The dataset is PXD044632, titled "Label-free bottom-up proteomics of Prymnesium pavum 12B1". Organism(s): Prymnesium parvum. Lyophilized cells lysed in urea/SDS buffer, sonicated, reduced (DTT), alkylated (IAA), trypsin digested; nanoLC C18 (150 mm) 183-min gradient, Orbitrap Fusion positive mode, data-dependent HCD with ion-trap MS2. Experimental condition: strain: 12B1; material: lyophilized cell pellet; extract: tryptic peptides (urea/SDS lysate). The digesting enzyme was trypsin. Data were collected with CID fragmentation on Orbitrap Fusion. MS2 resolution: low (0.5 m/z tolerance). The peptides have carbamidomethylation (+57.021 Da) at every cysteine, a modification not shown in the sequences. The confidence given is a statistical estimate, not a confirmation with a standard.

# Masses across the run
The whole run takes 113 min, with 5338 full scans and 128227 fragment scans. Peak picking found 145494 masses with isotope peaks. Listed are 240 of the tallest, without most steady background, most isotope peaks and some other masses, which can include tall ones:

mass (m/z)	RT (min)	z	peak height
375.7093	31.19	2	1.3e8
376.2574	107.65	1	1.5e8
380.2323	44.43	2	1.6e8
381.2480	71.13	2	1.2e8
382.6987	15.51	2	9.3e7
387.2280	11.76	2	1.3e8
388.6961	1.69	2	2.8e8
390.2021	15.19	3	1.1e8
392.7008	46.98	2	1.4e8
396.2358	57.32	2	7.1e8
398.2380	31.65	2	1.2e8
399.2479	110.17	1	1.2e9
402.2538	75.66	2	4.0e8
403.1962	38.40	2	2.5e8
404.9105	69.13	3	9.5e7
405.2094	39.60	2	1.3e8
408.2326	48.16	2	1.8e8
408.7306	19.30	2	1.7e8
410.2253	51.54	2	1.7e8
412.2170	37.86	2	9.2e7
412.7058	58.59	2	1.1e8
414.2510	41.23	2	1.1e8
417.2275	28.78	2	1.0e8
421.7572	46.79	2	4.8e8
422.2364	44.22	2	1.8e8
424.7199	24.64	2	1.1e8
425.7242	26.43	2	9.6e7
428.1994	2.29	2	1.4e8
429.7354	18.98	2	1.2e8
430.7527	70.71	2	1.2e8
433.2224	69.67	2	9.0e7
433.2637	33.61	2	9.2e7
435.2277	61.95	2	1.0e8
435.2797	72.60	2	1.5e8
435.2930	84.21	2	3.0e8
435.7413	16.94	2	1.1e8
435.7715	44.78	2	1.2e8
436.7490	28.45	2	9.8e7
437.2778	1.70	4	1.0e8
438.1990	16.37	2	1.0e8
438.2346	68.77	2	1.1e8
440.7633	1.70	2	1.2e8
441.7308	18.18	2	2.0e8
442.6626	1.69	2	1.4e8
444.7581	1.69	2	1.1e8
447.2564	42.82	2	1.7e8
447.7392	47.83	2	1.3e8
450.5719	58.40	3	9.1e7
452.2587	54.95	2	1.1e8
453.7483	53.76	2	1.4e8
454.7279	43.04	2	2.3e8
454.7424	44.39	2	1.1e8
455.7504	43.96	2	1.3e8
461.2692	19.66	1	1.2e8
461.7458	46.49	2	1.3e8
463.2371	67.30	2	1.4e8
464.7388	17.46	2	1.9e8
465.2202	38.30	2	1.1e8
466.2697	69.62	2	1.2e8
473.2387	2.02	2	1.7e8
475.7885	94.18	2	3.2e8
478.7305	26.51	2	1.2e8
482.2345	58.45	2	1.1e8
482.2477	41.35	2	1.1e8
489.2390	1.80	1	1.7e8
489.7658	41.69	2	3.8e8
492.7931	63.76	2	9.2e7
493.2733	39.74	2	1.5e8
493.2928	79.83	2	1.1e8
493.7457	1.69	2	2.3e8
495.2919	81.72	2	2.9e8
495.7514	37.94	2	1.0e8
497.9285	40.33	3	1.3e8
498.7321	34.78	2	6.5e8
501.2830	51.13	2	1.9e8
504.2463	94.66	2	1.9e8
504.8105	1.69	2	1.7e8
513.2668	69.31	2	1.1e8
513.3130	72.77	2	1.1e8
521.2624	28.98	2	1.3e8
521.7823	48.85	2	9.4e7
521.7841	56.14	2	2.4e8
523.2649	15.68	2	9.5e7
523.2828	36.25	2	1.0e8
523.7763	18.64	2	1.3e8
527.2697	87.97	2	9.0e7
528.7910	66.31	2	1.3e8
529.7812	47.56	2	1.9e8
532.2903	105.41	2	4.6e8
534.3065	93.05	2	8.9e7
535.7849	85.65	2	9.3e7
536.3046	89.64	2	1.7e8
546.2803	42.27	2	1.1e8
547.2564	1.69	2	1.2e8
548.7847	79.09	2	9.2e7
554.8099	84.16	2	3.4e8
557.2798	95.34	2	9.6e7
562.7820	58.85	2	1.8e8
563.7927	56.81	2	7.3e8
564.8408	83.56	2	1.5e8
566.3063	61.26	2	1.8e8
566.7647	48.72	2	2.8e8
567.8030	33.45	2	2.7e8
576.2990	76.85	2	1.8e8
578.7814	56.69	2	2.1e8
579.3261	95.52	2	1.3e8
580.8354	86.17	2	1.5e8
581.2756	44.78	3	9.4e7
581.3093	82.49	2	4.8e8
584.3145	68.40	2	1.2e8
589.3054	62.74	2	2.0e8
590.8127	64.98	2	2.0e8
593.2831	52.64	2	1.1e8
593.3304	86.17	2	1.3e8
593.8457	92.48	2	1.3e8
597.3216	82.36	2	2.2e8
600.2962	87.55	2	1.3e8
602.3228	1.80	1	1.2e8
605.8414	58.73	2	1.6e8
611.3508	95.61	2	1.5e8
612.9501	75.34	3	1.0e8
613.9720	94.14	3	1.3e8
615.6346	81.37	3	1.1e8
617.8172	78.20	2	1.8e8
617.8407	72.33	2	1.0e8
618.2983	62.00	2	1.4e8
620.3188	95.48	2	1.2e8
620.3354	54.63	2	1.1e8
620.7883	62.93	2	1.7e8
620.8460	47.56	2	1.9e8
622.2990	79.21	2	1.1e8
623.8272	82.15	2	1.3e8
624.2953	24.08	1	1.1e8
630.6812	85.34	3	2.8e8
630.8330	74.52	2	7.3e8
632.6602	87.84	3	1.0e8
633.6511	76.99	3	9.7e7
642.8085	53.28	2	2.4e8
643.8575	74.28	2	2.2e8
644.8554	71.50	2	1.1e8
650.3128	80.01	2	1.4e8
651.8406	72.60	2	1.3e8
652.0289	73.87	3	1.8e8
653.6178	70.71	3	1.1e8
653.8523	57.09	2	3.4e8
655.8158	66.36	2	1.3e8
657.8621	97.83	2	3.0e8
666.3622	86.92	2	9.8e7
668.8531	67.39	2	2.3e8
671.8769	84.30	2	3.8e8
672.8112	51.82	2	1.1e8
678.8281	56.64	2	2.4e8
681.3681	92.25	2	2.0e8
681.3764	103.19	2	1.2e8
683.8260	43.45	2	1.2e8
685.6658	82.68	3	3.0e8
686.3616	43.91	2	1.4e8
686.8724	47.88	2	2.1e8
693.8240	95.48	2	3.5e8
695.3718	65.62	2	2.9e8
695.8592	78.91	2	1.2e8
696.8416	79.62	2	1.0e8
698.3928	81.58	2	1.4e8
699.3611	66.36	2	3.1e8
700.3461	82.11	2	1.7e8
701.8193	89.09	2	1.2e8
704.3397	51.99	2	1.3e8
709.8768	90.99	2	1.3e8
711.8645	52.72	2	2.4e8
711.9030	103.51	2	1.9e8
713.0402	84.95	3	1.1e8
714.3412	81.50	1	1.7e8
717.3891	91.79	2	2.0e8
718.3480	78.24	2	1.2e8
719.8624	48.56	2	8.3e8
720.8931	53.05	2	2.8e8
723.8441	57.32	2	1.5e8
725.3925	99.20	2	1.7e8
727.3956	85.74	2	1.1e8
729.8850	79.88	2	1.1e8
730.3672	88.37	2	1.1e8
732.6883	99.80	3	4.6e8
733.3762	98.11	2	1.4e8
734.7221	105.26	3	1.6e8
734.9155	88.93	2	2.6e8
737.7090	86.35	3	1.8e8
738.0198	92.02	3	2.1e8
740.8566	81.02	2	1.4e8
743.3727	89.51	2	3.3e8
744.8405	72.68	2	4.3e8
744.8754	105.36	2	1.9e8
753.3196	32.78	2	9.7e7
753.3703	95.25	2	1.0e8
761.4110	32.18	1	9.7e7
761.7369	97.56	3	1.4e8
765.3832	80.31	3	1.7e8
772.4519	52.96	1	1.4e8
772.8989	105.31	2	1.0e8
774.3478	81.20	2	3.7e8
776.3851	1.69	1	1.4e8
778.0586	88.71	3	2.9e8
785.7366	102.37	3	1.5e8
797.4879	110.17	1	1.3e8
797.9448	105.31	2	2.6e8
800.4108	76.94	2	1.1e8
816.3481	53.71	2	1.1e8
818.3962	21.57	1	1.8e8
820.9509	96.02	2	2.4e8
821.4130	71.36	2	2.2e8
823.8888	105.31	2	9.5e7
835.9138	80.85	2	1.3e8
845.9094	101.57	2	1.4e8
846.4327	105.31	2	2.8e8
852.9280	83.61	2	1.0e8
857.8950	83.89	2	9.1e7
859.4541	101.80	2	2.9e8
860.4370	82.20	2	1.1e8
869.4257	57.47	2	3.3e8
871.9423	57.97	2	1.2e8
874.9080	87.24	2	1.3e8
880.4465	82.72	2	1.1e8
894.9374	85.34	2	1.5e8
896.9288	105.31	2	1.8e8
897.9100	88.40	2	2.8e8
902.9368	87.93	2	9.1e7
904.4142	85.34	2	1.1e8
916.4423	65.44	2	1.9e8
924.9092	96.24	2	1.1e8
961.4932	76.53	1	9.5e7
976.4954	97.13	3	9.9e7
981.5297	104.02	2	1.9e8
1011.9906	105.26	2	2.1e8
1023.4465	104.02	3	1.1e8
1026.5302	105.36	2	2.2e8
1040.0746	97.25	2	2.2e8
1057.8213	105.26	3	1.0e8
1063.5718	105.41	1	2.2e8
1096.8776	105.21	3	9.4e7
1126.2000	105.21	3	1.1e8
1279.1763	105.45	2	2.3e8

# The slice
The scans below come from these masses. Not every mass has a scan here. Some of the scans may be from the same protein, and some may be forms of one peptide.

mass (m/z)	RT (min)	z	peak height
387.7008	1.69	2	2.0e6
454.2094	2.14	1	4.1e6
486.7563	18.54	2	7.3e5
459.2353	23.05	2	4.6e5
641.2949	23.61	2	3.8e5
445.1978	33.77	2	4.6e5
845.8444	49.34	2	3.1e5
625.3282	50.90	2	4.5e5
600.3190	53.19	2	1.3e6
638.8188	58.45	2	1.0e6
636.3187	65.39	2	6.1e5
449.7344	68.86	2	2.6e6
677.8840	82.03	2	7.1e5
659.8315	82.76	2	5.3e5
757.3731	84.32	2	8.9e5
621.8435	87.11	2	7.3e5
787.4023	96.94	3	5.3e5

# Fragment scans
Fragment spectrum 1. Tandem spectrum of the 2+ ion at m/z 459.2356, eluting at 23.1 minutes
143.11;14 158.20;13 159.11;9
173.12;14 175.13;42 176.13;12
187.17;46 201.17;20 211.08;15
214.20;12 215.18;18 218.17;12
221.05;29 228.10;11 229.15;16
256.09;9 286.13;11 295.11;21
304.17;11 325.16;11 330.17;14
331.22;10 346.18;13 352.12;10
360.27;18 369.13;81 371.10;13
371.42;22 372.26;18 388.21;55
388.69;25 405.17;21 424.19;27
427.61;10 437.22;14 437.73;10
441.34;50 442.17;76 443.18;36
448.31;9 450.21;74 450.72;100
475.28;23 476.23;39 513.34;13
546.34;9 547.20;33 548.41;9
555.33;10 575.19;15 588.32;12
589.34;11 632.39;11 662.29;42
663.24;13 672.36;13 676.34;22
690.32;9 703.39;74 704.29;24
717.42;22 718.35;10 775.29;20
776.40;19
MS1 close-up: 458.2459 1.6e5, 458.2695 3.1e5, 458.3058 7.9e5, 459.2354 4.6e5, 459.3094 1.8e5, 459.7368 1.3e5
Assigned peaks: y1+ +R (175.13), y2+ +E (304.17), y3+ +T (405.17), y4+ +A (476.23), y5+ +A (547.20), y6+ +D (662.29), y7+ +I (775.29), y7++ (388.21), b2+ +AA (143.11), b3+ +I (256.09), b4+ +D (371.10), b5+ +A (442.17), b6+ +A (513.34), y2-H2O+ (286.13), b5-H2O+ (424.19), a3+ (228.10), p-H2O++ (450.21), y6+ M+1 (663.24)
Rank 1: AAIDAATER (prob. 99%)

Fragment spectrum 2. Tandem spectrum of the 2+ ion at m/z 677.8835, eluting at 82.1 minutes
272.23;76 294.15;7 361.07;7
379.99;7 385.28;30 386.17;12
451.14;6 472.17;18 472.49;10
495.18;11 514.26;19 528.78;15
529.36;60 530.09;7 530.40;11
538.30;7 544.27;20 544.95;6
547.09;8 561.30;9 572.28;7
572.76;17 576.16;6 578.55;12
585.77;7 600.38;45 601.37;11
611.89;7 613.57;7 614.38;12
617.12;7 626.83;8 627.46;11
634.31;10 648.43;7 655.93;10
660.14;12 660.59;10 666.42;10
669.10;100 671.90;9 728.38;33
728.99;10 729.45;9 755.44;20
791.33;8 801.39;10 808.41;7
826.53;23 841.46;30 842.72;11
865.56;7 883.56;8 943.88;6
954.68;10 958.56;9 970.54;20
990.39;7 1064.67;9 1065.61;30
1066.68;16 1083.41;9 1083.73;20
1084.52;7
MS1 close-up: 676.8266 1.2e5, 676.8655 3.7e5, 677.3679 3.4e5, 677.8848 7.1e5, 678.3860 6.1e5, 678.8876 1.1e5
Assigned peaks: y3+ +LPR (385.28), y4+ +S (472.17), y5+ +G (529.36), y6+ +A (600.38), y7+ +Q (728.38), y8+ +L (841.46), y9+ +L (954.68), y11++ +SE (585.77), b5+ (514.26), b6+ +L (627.46), b7+ +Q (755.44), b8+ +A (826.53), b9+ +G (883.56), b10+ +S (970.54), b8-H2O+ (808.41), b9-H2O+ (865.56), b11-H2O+ (1065.61), y2+ or b3+ (272.23), y10+ or b11+ (1083.73), p-H2O++ (669.10), y6+ M+1 (601.37), b11-H2O+ M+1 (1066.68)
Rank 1: LASELLQAGSLPR (prob. 99%)

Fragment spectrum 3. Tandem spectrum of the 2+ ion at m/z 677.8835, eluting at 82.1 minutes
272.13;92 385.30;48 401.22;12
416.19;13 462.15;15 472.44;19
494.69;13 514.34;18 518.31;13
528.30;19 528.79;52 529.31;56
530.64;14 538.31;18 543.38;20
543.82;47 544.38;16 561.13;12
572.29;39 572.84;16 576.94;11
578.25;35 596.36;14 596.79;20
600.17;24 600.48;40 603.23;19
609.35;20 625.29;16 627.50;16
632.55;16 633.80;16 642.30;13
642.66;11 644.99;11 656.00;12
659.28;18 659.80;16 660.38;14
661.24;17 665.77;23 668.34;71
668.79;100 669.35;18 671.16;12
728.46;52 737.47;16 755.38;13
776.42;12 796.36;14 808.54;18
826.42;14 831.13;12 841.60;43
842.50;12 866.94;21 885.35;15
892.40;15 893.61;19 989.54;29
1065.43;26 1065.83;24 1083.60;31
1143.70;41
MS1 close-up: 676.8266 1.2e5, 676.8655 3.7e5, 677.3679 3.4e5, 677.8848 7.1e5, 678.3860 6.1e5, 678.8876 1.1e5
The same precursor as scan 2 and at about the same time. The peaks in common include scan 2's b7+, b8+, y3+, y4+, y5+, y6+, y7+ and y8+.
Assigned peaks: y3+ +LPR (385.30), y4+ +S (472.44), y5+ +G (529.31), y6+ +A (600.48), y7+ +Q (728.46), y8+ +L (841.60), y10+ +EL (1083.60), b4+ (401.22), b5+ +L (514.34), b6+ +L (627.50), b7+ +Q (755.38), b8+ +A (826.42), b6-H2O+ (609.35), b7-H2O+ (737.47), b8-H2O+ (808.54), y2+ or b3+ (272.13), p-H2O++ (668.79), y8+ M+1 (842.50)
Rank 1: LASELLQAGSLPR (prob. 99%)

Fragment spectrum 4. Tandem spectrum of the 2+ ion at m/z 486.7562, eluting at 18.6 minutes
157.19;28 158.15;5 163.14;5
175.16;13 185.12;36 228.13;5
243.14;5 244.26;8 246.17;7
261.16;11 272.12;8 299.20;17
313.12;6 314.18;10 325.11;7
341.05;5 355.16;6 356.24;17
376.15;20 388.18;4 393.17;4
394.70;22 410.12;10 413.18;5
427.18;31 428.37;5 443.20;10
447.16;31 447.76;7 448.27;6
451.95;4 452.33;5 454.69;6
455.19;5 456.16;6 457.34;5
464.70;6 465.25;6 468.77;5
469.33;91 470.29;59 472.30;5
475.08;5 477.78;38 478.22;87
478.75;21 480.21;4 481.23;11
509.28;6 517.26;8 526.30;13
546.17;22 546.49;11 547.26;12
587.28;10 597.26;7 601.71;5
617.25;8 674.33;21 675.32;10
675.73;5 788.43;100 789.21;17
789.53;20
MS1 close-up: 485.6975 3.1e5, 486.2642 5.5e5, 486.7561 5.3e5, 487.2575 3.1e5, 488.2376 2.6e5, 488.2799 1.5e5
Assigned peaks: y3+ +GGK (261.16), y4+ +D (376.15), y5+ +A (447.16), y6+ +V (546.17), y7+ +A (617.25), y8+ +G (674.33), y9+ +N (788.43), y9++ (394.70), b2+ +AI (185.12), b3+ +N (299.20), b4+ +G (356.24), b5+ +A (427.18), b6+ +V (526.30), b7+ +A (597.26), y3-H2O+ (243.14), b5-NH3+ (410.12), b6-NH3+ (509.28), a2+ (157.19), p-H2O++ (478.22), b5+ M+1 (428.37), y8+ M+1 (675.32)
Rank 1: AINGAVADGGK (prob. 99%)

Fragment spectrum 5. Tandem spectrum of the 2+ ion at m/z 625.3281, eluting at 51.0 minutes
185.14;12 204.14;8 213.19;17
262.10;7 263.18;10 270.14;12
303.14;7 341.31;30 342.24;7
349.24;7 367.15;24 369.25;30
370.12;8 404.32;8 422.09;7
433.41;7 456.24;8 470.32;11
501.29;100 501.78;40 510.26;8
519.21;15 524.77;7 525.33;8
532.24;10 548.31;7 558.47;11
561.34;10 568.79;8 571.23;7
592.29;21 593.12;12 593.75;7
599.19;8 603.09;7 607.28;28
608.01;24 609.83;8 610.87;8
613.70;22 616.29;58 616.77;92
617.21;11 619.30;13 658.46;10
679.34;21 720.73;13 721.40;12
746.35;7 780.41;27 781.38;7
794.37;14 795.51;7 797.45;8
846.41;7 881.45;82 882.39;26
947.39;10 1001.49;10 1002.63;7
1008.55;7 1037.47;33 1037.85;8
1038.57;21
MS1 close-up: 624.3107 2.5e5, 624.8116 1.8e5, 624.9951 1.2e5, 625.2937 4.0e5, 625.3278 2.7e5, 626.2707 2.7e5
Assigned peaks: y2+ +QR (303.14), y3+ +T (404.32), y5+ +GM (592.29), y6+ +S (679.34), y7+ +T (780.41), y8+ +T (881.45), y10+ +GV (1037.47), y10++ (519.21), y11++ +V (568.79), b2+ +LV (213.19), b3+ +G (270.14), b4+ +V (369.25), b5+ +T (470.32), b6+ +T (571.23), b7+ +S (658.46), b9+ +GM (846.41), b10+ +T (947.39), y10-H2O++ (510.26), a2+ (185.14), a4+ (341.31), p-H2O++ (616.77), b4+ M+1 (370.12), y7+ M+1 (781.38), y8+ M+1 (882.39)
Rank 1: LVGVTTSGMTQR (prob. 99%)

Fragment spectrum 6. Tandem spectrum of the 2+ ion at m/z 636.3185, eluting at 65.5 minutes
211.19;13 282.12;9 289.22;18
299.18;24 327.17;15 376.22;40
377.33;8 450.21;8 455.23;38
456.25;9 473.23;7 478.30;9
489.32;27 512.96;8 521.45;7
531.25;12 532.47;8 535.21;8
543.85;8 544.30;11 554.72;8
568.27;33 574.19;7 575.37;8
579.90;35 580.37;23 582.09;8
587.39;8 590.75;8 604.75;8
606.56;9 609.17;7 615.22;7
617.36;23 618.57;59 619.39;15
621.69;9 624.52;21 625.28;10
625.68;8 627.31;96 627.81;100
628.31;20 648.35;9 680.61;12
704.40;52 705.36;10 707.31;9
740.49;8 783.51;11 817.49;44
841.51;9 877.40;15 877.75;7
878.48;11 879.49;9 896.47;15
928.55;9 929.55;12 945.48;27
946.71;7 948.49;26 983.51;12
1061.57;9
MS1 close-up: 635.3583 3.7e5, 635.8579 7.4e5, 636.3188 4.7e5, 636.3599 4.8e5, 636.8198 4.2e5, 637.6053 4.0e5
Assigned peaks: y2+ +NR (289.22), y3+ +S (376.22), y4+ +L (489.32), y5+ +Q (617.36), y6+ +S (704.40), y7+ +L (817.49), y8+ +Q (945.48), y8++ (473.23), y9++ +Y (554.72), b2+ +YY (327.17), b3+ +Q (455.23), b4+ +L (568.27), b6+ +SQ (783.51), b7+ +L (896.47), b8+ +S (983.51), y8-NH3+ (928.55), a2+ (299.18), p-H2O++ (627.81), y3+ M+1 (377.33), b3+ M+1 (456.25), y6+ M+1 (705.36)
Rank 1: YYQLSQLSNR (prob. 99%)

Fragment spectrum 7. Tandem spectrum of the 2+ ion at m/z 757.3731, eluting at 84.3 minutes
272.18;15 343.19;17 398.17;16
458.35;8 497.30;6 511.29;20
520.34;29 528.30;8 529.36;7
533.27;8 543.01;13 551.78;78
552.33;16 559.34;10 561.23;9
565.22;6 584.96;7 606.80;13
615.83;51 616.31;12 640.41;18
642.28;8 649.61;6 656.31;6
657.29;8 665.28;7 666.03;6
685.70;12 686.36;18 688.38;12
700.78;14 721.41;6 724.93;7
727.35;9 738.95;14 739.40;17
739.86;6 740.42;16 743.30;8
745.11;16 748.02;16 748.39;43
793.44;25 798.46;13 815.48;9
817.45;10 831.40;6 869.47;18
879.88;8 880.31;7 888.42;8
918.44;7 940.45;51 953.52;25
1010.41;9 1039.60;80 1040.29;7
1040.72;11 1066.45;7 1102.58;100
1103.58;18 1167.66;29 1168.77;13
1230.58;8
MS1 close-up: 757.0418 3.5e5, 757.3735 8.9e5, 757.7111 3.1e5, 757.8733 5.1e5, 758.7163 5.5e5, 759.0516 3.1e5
Assigned peaks: y7+ (793.44), y8+ +C (953.52), y9+ +L (1066.45), y10+ +T (1167.66), y12++ +FG (686.36), b6+ (561.23), b7+ +C (721.41), y4-H2O+ (458.35), b3-H2O+ (272.18), p-H2O++ (748.39), y10+ M+1 (1168.77)
Rank 1: AAFGTLCPYGTLSR (prob. 90%)

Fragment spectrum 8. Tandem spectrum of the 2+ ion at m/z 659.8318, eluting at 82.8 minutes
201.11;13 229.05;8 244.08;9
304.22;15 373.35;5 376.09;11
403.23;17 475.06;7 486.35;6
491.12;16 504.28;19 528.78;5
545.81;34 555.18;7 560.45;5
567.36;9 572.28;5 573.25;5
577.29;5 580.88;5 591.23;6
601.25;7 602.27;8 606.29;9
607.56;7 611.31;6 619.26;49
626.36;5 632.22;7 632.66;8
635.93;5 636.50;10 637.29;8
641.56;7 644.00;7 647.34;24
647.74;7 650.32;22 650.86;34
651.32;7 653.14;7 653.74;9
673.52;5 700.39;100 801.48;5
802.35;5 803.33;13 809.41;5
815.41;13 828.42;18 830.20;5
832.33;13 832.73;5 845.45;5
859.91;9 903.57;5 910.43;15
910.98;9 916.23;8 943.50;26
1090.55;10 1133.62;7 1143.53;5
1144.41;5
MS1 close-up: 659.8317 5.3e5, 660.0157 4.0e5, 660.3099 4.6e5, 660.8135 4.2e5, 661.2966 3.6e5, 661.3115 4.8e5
Assigned peaks: y2+ +ER (304.22), y3+ +V (403.23), y4+ +T (504.28), y6+ +PV (700.39), y7+ +Q (828.42), y8+ +D (943.50), y9+ +F (1090.55), y9++ (545.81), b2+ +DL (229.05), b3+ +F (376.09), b4+ +D (491.12), b5+ +Q (619.26), b7+ +PV (815.41), y4-H2O+ (486.35), b5-H2O+ (601.25), a2+ (201.11), a5+ (591.23), b5-NH3+ or y10++ (602.27), p-H2O++ (650.86)
Rank 1: DLFDQPVTVER (prob. 99%)

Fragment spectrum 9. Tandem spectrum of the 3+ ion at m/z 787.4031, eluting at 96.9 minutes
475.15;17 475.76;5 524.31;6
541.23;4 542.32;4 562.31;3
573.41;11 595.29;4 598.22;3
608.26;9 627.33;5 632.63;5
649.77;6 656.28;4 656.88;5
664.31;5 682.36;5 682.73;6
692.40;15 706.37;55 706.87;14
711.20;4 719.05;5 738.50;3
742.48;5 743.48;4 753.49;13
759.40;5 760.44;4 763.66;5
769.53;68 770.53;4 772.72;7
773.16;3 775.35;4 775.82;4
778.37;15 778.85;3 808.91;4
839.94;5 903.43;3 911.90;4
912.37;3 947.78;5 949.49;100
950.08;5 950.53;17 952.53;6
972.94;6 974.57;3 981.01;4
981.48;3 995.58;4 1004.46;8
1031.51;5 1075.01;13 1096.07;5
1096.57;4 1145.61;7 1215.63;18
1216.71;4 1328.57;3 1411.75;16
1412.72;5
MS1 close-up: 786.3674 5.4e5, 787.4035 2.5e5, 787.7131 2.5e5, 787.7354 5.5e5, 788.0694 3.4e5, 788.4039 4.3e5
Assigned peaks: y4+ (524.31), y5+ +A (595.29), y6+ +S (682.36), y7+ +A (753.49), y9+ +PV (949.49), y9++ (475.15), y11+ +PV (1145.61), y11++ (573.41), y15++ (769.53), y18++ +YLF (981.48), b5+ (562.31), b11+ (1215.63), b11++ (608.26), b13+ +PV (1411.75), b13++ (706.37), b16++ +PVA (839.94), y6-H2O+ (664.31), y10-NH3+ (1031.51), y14-H2O++ or y19+++ (692.40), b11+ M+1 (1216.71), b13+ M+1 (1412.72)
Rank 1: IGDLYLFHAGQPVPVASAYDAR (prob. 90%)

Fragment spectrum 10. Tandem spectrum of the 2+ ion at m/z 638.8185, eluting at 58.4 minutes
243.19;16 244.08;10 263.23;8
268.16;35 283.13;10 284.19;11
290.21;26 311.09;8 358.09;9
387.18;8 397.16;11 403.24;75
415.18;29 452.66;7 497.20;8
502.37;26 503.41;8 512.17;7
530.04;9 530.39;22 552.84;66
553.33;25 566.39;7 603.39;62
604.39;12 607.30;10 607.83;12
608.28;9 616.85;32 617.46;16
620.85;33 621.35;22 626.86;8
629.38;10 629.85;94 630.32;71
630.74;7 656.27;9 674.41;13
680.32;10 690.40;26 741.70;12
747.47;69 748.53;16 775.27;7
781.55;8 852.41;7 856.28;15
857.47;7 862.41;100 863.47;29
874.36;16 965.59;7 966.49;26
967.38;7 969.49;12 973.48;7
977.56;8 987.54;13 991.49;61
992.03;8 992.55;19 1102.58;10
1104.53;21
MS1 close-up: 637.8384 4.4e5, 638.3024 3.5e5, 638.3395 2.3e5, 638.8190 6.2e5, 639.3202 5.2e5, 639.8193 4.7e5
Assigned peaks: y2+ +DR (290.21), y3+ +L (403.24), y4+ +V (502.37), y5+ +T (603.39), y6+ +S (690.40), y7+ +G (747.47), y8+ +D (862.41), y9+ +E (991.49), y10+ +L (1104.53), y10++ (552.84), b4+ (415.18), b5+ +D (530.39), b7+ +GS (674.41), b8+ +T (775.27), b9+ +V (874.36), b10+ +L (987.54), b11+ +D (1102.58), y9-H2O+ (973.48), b3-H2O+ (268.16), b4-H2O+ (397.16), b5-H2O+ (512.17), b7-H2O+ (656.27), b10-H2O+ (969.49), a4+ (387.18), p-H2O++ (629.85), y4+ M+1 (503.41), y5+ M+1 (604.39), y7+ M+1 (748.53), y8+ M+1 (863.47)
Rank 1: ATLEDGSTVLDR (prob. 99%)

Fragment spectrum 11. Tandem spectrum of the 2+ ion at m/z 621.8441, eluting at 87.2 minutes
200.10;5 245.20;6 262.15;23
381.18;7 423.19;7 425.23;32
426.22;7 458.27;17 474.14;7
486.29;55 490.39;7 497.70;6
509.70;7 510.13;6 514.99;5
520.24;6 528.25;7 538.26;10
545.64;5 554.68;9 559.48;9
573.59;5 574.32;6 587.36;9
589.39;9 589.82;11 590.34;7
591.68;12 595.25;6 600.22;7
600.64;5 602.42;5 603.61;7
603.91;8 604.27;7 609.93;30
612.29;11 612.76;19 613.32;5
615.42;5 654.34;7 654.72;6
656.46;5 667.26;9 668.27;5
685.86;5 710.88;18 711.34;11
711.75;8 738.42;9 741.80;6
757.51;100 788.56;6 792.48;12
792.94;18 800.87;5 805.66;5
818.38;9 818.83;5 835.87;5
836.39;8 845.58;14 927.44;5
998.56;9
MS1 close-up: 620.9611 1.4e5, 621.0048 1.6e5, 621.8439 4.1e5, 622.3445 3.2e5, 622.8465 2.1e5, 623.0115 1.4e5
Assigned peaks: y7+ (757.51), y10+ +AGI (998.56), b2+ +ML (245.20), b5+ +AGI (486.29), a5+ (458.27), p-H2O++ (612.76)
Rank 1: MLAGIPLDSGIR (prob. 85%)

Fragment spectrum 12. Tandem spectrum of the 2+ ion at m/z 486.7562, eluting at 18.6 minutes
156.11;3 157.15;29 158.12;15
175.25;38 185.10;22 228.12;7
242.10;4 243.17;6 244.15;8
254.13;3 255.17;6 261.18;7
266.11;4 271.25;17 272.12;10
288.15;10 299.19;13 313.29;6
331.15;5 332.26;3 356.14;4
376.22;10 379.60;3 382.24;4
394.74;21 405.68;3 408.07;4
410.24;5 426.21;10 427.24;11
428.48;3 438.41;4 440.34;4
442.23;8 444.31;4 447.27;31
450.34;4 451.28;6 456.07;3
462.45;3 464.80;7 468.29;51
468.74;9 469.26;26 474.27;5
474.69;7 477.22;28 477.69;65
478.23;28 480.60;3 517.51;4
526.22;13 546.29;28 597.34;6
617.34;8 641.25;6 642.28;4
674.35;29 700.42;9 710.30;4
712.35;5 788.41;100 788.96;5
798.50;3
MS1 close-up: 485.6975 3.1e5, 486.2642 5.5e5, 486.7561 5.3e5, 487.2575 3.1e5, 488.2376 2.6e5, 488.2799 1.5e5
The same precursor as scan 4 and at about the same time. The peaks in common include that scan's y3+, y4+, y5+, y6+, y7+, y8+, y9+ and y9++.
Assigned peaks: y3+ +GGK (261.18), y4+ +D (376.22), y5+ +A (447.27), y6+ +V (546.29), y7+ +A (617.34), y8+ +G (674.35), y9+ +N (788.41), y9++ (394.74), y10++ +I (451.28), b2+ +AI (185.10), b3+ +N (299.19), b4+ +G (356.14), b5+ +A (427.24), b6+ +V (526.22), b7+ +A (597.34), b8+ +D (712.35), y3-H2O+ (243.17), y3-NH3+ (244.15), b5-NH3+ (410.24), a2+ (157.15), a3+ (271.25), p-H2O++ (477.69)
Rank 1: AINGAVADGGK (prob. 99%)

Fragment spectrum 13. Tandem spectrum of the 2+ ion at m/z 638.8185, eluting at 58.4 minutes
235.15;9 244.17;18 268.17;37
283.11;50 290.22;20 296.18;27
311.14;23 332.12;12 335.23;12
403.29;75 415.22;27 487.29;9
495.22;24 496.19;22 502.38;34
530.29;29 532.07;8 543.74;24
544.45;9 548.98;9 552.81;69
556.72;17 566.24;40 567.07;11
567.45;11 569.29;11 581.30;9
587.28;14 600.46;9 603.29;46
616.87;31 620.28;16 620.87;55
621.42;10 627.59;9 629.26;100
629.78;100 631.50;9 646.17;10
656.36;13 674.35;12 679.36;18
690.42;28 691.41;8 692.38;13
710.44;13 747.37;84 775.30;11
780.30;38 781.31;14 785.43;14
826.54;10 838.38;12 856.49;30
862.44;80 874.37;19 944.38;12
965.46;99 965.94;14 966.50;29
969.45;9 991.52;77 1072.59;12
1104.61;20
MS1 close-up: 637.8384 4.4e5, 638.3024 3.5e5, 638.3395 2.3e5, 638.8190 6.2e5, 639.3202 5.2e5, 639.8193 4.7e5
Same precursor as scan 10 and at about the same time. Recurring here: scan 10's y4+, y5+, y6+, y7+, y8+, y9+, y10+ and y10++.
Assigned peaks: y2+ +DR (290.22), y3+ +L (403.29), y4+ +V (502.38), y5+ +T (603.29), y6+ +S (690.42), y7+ +G (747.37), y8+ +D (862.44), y9+ +E (991.52), y10+ +L (1104.61), y10++ (552.81), b4+ (415.22), b5+ +D (530.29), b6+ +G (587.28), b7+ +S (674.35), b8+ +T (775.30), b9+ +V (874.37), b3-H2O+ (268.17), b6-H2O+ (569.29), b7-H2O+ (656.36), b9-H2O+ (856.49), b10-H2O+ (969.45), p-H2O++ (629.78), y6+ M+1 (691.41)
Rank 1: ATLEDGSTVLDR (prob. 99%)

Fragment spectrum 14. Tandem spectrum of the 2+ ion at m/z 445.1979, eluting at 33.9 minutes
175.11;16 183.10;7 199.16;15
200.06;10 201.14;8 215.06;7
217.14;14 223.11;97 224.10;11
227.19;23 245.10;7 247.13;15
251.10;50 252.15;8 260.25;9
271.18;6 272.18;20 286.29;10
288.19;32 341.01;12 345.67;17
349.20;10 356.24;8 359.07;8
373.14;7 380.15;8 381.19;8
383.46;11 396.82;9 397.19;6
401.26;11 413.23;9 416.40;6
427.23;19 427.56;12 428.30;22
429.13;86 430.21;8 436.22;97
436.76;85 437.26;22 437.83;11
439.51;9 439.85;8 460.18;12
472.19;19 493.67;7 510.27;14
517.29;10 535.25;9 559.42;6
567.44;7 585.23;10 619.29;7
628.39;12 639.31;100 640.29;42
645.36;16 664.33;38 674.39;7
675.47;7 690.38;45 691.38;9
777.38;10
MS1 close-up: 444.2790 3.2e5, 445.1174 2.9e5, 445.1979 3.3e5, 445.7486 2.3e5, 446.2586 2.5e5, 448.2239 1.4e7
Assigned peaks: y4+ (510.27), y5+ +E (639.31), b2+ +SY (251.10), b3+ +E (380.15), a2+ (223.11), p-H2O++ (436.22), y5+ M+1 (640.29)
Rank 1: SYEESFK (prob. 85%)

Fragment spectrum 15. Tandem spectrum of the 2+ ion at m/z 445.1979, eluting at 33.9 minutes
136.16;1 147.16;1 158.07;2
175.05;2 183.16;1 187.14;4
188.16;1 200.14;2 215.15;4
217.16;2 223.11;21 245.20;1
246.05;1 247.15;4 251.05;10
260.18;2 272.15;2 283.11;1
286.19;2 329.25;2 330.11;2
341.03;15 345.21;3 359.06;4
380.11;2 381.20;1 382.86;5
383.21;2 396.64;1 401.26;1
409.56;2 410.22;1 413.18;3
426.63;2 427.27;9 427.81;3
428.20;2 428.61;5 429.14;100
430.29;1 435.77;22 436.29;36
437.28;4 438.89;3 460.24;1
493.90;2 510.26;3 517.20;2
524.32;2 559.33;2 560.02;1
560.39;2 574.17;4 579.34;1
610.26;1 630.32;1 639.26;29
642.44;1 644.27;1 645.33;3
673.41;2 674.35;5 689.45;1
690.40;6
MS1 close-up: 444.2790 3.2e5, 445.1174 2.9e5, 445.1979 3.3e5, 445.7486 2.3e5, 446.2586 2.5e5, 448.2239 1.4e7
Same precursor as scan 14 and at about the same time. Recurring here: scan 14's b2+, y4+ and y5+.
Assigned peaks: y4+ (510.26), y5+ +E (639.26), b2+ +SY (251.05), a2+ (223.11), p-H2O++ (436.29)
Rank 1: SYEESFK (prob. 90%)

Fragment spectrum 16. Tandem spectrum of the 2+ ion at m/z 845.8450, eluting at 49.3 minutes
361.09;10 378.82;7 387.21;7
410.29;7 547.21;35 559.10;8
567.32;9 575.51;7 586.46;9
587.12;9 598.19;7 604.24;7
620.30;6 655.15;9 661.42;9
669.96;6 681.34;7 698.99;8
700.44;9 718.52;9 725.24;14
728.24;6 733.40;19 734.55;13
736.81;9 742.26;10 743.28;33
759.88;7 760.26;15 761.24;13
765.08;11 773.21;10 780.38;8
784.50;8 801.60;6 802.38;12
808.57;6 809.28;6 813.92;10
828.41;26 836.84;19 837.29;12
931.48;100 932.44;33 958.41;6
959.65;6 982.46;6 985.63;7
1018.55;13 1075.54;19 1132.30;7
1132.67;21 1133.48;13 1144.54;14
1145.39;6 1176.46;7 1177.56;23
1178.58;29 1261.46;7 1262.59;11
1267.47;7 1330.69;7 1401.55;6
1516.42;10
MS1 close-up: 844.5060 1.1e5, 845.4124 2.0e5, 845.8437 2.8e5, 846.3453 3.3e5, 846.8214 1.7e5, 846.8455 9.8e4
Assigned peaks: y4+ (547.21), y6+ +GE (733.40), y8+ +PT (931.48), y9+ +S (1018.55), y10+ +G (1075.54), y11+ +G (1132.67), y12+ +E (1261.46), b8+ (760.26), b10+ +PT (958.41), b12+ +GE (1144.54), b13+ +W (1330.69), b14+ +A (1401.55), b6-H2O+ (598.19), b7-H2O+ (655.15), b8-H2O+ (742.26), b8-NH3+ (743.28), p-H2O++ (836.84), y8+ M+1 (932.44), y11+ M+1 (1133.48), b12+ M+1 (1145.39)
Rank 1: ANDEEGGSPTGEWADR (prob. 99%)

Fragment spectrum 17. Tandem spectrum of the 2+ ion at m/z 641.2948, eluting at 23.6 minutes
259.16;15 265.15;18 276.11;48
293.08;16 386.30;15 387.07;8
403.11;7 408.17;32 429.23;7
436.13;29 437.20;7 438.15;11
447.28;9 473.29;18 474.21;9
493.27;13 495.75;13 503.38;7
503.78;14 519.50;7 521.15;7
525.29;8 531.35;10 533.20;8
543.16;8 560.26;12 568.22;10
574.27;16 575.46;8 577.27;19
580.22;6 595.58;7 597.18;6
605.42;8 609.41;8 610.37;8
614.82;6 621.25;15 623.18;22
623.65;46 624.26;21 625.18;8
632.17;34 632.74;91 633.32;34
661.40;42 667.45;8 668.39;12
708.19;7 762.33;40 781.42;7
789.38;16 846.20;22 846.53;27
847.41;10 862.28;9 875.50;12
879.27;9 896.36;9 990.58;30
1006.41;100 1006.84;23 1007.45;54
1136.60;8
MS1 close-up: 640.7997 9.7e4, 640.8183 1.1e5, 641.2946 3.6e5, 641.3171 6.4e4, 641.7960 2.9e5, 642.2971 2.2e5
Assigned peaks: y4+ (386.30), y5+ +S (473.29), y6+ +T (574.27), y7+ +S (661.40), y9+ +GA (789.38), y10+ +G (846.53), y11+ +C (1006.41), y11++ (503.78), b2+ +FQ (276.11), b3+ +C (436.13), b4+ +G (493.27), b6+ +GA (621.25), b7+ +S (708.19), b9+ +TS (896.36), b2-NH3+ (259.16), b5-NH3+ (533.20), b9-NH3+ (879.27), a3+ (408.17), a8+ (781.42), p-H2O++ (632.74), b3+ M+1 (437.20), y6+ M+1 (575.46), y10+ M+1 (847.41)
Rank 1: FQCGGASTSPAAK (prob. 99%)

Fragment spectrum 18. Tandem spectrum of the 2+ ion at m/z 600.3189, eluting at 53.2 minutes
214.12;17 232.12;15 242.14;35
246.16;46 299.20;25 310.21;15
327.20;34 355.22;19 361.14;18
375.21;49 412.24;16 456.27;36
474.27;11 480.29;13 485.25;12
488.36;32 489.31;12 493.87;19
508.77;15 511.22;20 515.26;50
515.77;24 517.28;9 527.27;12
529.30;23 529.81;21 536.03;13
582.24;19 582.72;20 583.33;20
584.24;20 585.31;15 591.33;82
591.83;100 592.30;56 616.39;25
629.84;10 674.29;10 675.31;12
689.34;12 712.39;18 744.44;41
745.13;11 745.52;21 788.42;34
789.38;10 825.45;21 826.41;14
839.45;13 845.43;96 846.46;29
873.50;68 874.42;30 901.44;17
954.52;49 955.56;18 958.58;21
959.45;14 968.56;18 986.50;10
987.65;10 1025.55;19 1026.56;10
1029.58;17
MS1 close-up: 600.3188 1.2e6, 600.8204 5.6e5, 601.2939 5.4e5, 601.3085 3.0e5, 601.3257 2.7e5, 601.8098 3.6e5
Assigned peaks: y2+ +AR (246.16), y3+ +E (375.21), y4+ +L (488.36), y5+ +Q (616.39), y6+ +Q (744.44), y7+ +E (873.50), y8+ +L (986.50), y8++ (493.87), y9++ +A (529.30), b3+ +AAA (214.12), b4+ +L (327.20), b5+ +E (456.27), b7+ +QQ (712.39), b8+ +L (825.45), b9+ +E (954.52), b10+ +A (1025.55), y8-H2O+ (968.56), a4+ (299.20), p-H2O++ (591.33), y4+ M+1 (489.31), b8+ M+1 (826.41), y7+ M+1 (874.42), b9+ M+1 (955.56), b10+ M+1 (1026.56)
Rank 1: AAALEQQLEAR (prob. 99%)

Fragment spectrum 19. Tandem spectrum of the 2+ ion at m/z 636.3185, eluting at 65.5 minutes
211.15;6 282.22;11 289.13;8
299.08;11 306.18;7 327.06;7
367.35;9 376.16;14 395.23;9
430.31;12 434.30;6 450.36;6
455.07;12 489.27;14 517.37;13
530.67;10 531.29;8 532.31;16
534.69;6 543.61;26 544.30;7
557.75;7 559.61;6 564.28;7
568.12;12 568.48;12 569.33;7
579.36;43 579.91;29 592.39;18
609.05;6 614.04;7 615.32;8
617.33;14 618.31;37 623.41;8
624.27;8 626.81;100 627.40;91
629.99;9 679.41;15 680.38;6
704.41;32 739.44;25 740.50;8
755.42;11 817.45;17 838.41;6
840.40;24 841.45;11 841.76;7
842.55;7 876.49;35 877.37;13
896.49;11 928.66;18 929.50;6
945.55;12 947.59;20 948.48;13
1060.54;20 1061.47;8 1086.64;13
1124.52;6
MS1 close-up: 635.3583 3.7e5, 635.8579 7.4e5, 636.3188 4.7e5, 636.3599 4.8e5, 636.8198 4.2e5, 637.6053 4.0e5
The same precursor as scan 6 and at about the same time. Shared peaks include scan 6's b7+, y2+, y3+, y4+, y5+, y6+, y7+ and y8+.
Assigned peaks: y2+ +NR (289.13), y3+ +S (376.16), y4+ +L (489.27), y5+ +Q (617.33), y6+ +S (704.41), y7+ +L (817.45), y8+ +Q (945.55), b2+ +YY (327.06), b3+ +Q (455.07), b4+ +L (568.12), b7+ +SQL (896.49), a2+ (299.08), a6+ (755.42), p-H2O++ (627.40)
Rank 1: YYQLSQLSNR (prob. 99%)

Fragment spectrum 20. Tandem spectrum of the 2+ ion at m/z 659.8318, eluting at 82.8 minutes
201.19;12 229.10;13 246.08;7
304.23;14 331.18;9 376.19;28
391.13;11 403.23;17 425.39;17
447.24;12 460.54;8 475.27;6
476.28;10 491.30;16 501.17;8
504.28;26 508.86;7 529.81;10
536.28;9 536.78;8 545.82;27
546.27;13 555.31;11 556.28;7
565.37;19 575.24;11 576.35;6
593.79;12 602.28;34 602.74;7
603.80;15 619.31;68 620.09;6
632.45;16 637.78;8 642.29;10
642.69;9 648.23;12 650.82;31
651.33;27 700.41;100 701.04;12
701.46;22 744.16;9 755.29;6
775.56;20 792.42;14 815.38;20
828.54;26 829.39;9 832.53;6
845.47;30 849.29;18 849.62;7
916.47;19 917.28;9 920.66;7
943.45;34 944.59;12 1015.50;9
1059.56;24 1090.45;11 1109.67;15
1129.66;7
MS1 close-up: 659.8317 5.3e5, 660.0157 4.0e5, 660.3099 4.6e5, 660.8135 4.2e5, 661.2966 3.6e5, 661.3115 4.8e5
Same precursor as scan 8 and at about the same time. Shared peaks include scan 8's y2+, y3+, y4+, y6+, y7+, y8+, y9+ and y9++.
Assigned peaks: y2+ +ER (304.23), y3+ +V (403.23), y4+ +T (504.28), y6+ +PV (700.41), y7+ +Q (828.54), y8+ +D (943.45), y9+ +F (1090.45), y9++ (545.82), b2+ +DL (229.10), b3+ +F (376.19), b4+ +D (491.30), b5+ +Q (619.31), b7+ +PV (815.38), b8+ +T (916.47), b9+ +V (1015.50), a2+ (201.19), y10++ or b5-NH3+ (602.28), p-H2O++ (650.82), y7+ M+1 (829.39), b8+ M+1 (917.28), y8+ M+1 (944.59)
Rank 1: DLFDQPVTVER (prob. 99%)

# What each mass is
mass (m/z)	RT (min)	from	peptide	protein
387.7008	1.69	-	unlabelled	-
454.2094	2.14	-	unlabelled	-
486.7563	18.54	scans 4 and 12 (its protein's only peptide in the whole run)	AINGAVADGGK	aldehyde dehydrogenase (NAD(+)) (A0AB34JZD5) (rests on one peptide)
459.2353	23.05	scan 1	AAIDAATER	Uncharacterized protein (A0AB34JZ57)
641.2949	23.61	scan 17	FQCGGASTSPAAK	Uncharacterized protein (A0AB34JZ57)
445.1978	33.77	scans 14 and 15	SYEESFK	NADP-dependent oxidoreductase domain-containing protein (A0AB34J1X5)
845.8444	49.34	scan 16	ANDEEGGSPTGEWADR	EGF-like domain-containing protein (A0AB34K4H1)
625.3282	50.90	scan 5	LVGVTTSGMTQR	NADP-dependent oxidoreductase domain-containing protein (A0AB34J1X5)
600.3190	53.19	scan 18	AAALEQQLEAR	EGF-like domain-containing protein (A0AB34K4H1)
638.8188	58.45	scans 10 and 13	ATLEDGSTVLDR	COP9 signalosome complex subunit 4 (A0AB34J5X1)
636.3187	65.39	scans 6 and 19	YYQLSQLSNR	COP9 signalosome complex subunit 4 (A0AB34J5X1)
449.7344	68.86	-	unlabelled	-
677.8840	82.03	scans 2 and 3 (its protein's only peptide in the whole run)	LASELLQAGSLPR	EF-hand domain-containing protein (A0AB34IDQ1) (rests on one peptide)
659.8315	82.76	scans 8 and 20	DLFDQPVTVER	EGF-like domain-containing protein (A0AB34K4H1)
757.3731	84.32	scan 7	AAFGTLCPYGTLSR	EGF-like domain-containing protein (A0AB34K4H1)
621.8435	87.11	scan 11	MLAGIPLDSGIR	COP9 signalosome complex subunit 4 (A0AB34J5X1)
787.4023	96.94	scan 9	IGDLYLFHAGQPVPVASAYDAR	EGF-like domain-containing protein (A0AB34K4H1)

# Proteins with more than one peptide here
- Scans 1 and 17: 2 peptides of Uncharacterized protein (AB1Y20_015021, A0AB34JZ57). These scans cover residues 89-97 and 741-753 of its 904 residues.
- Scans 5, 14 and 15: 2 peptides of NADP-dependent oxidoreductase domain-containing protein (AB1Y20_006314, A0AB34J1X5). These scans cover residues 14-25 and 292-298 of its 385 residues.
- Scans 6, 10, 11, 13 and 19: 3 peptides of COP9 signalosome complex subunit 4 (AB1Y20_003869, A0AB34J5X1). These scans cover residues 121-132, 203-212 and 293-304 of its 409 residues.
- Scans 7, 8, 9, 16, 18 and 20: 5 peptides of EGF-like domain-containing protein (AB1Y20_000135, A0AB34K4H1). These scans cover residues 421-434, 727-737, 1058-1073, 1813-1834 and 1909-1919 of its 2720 residues.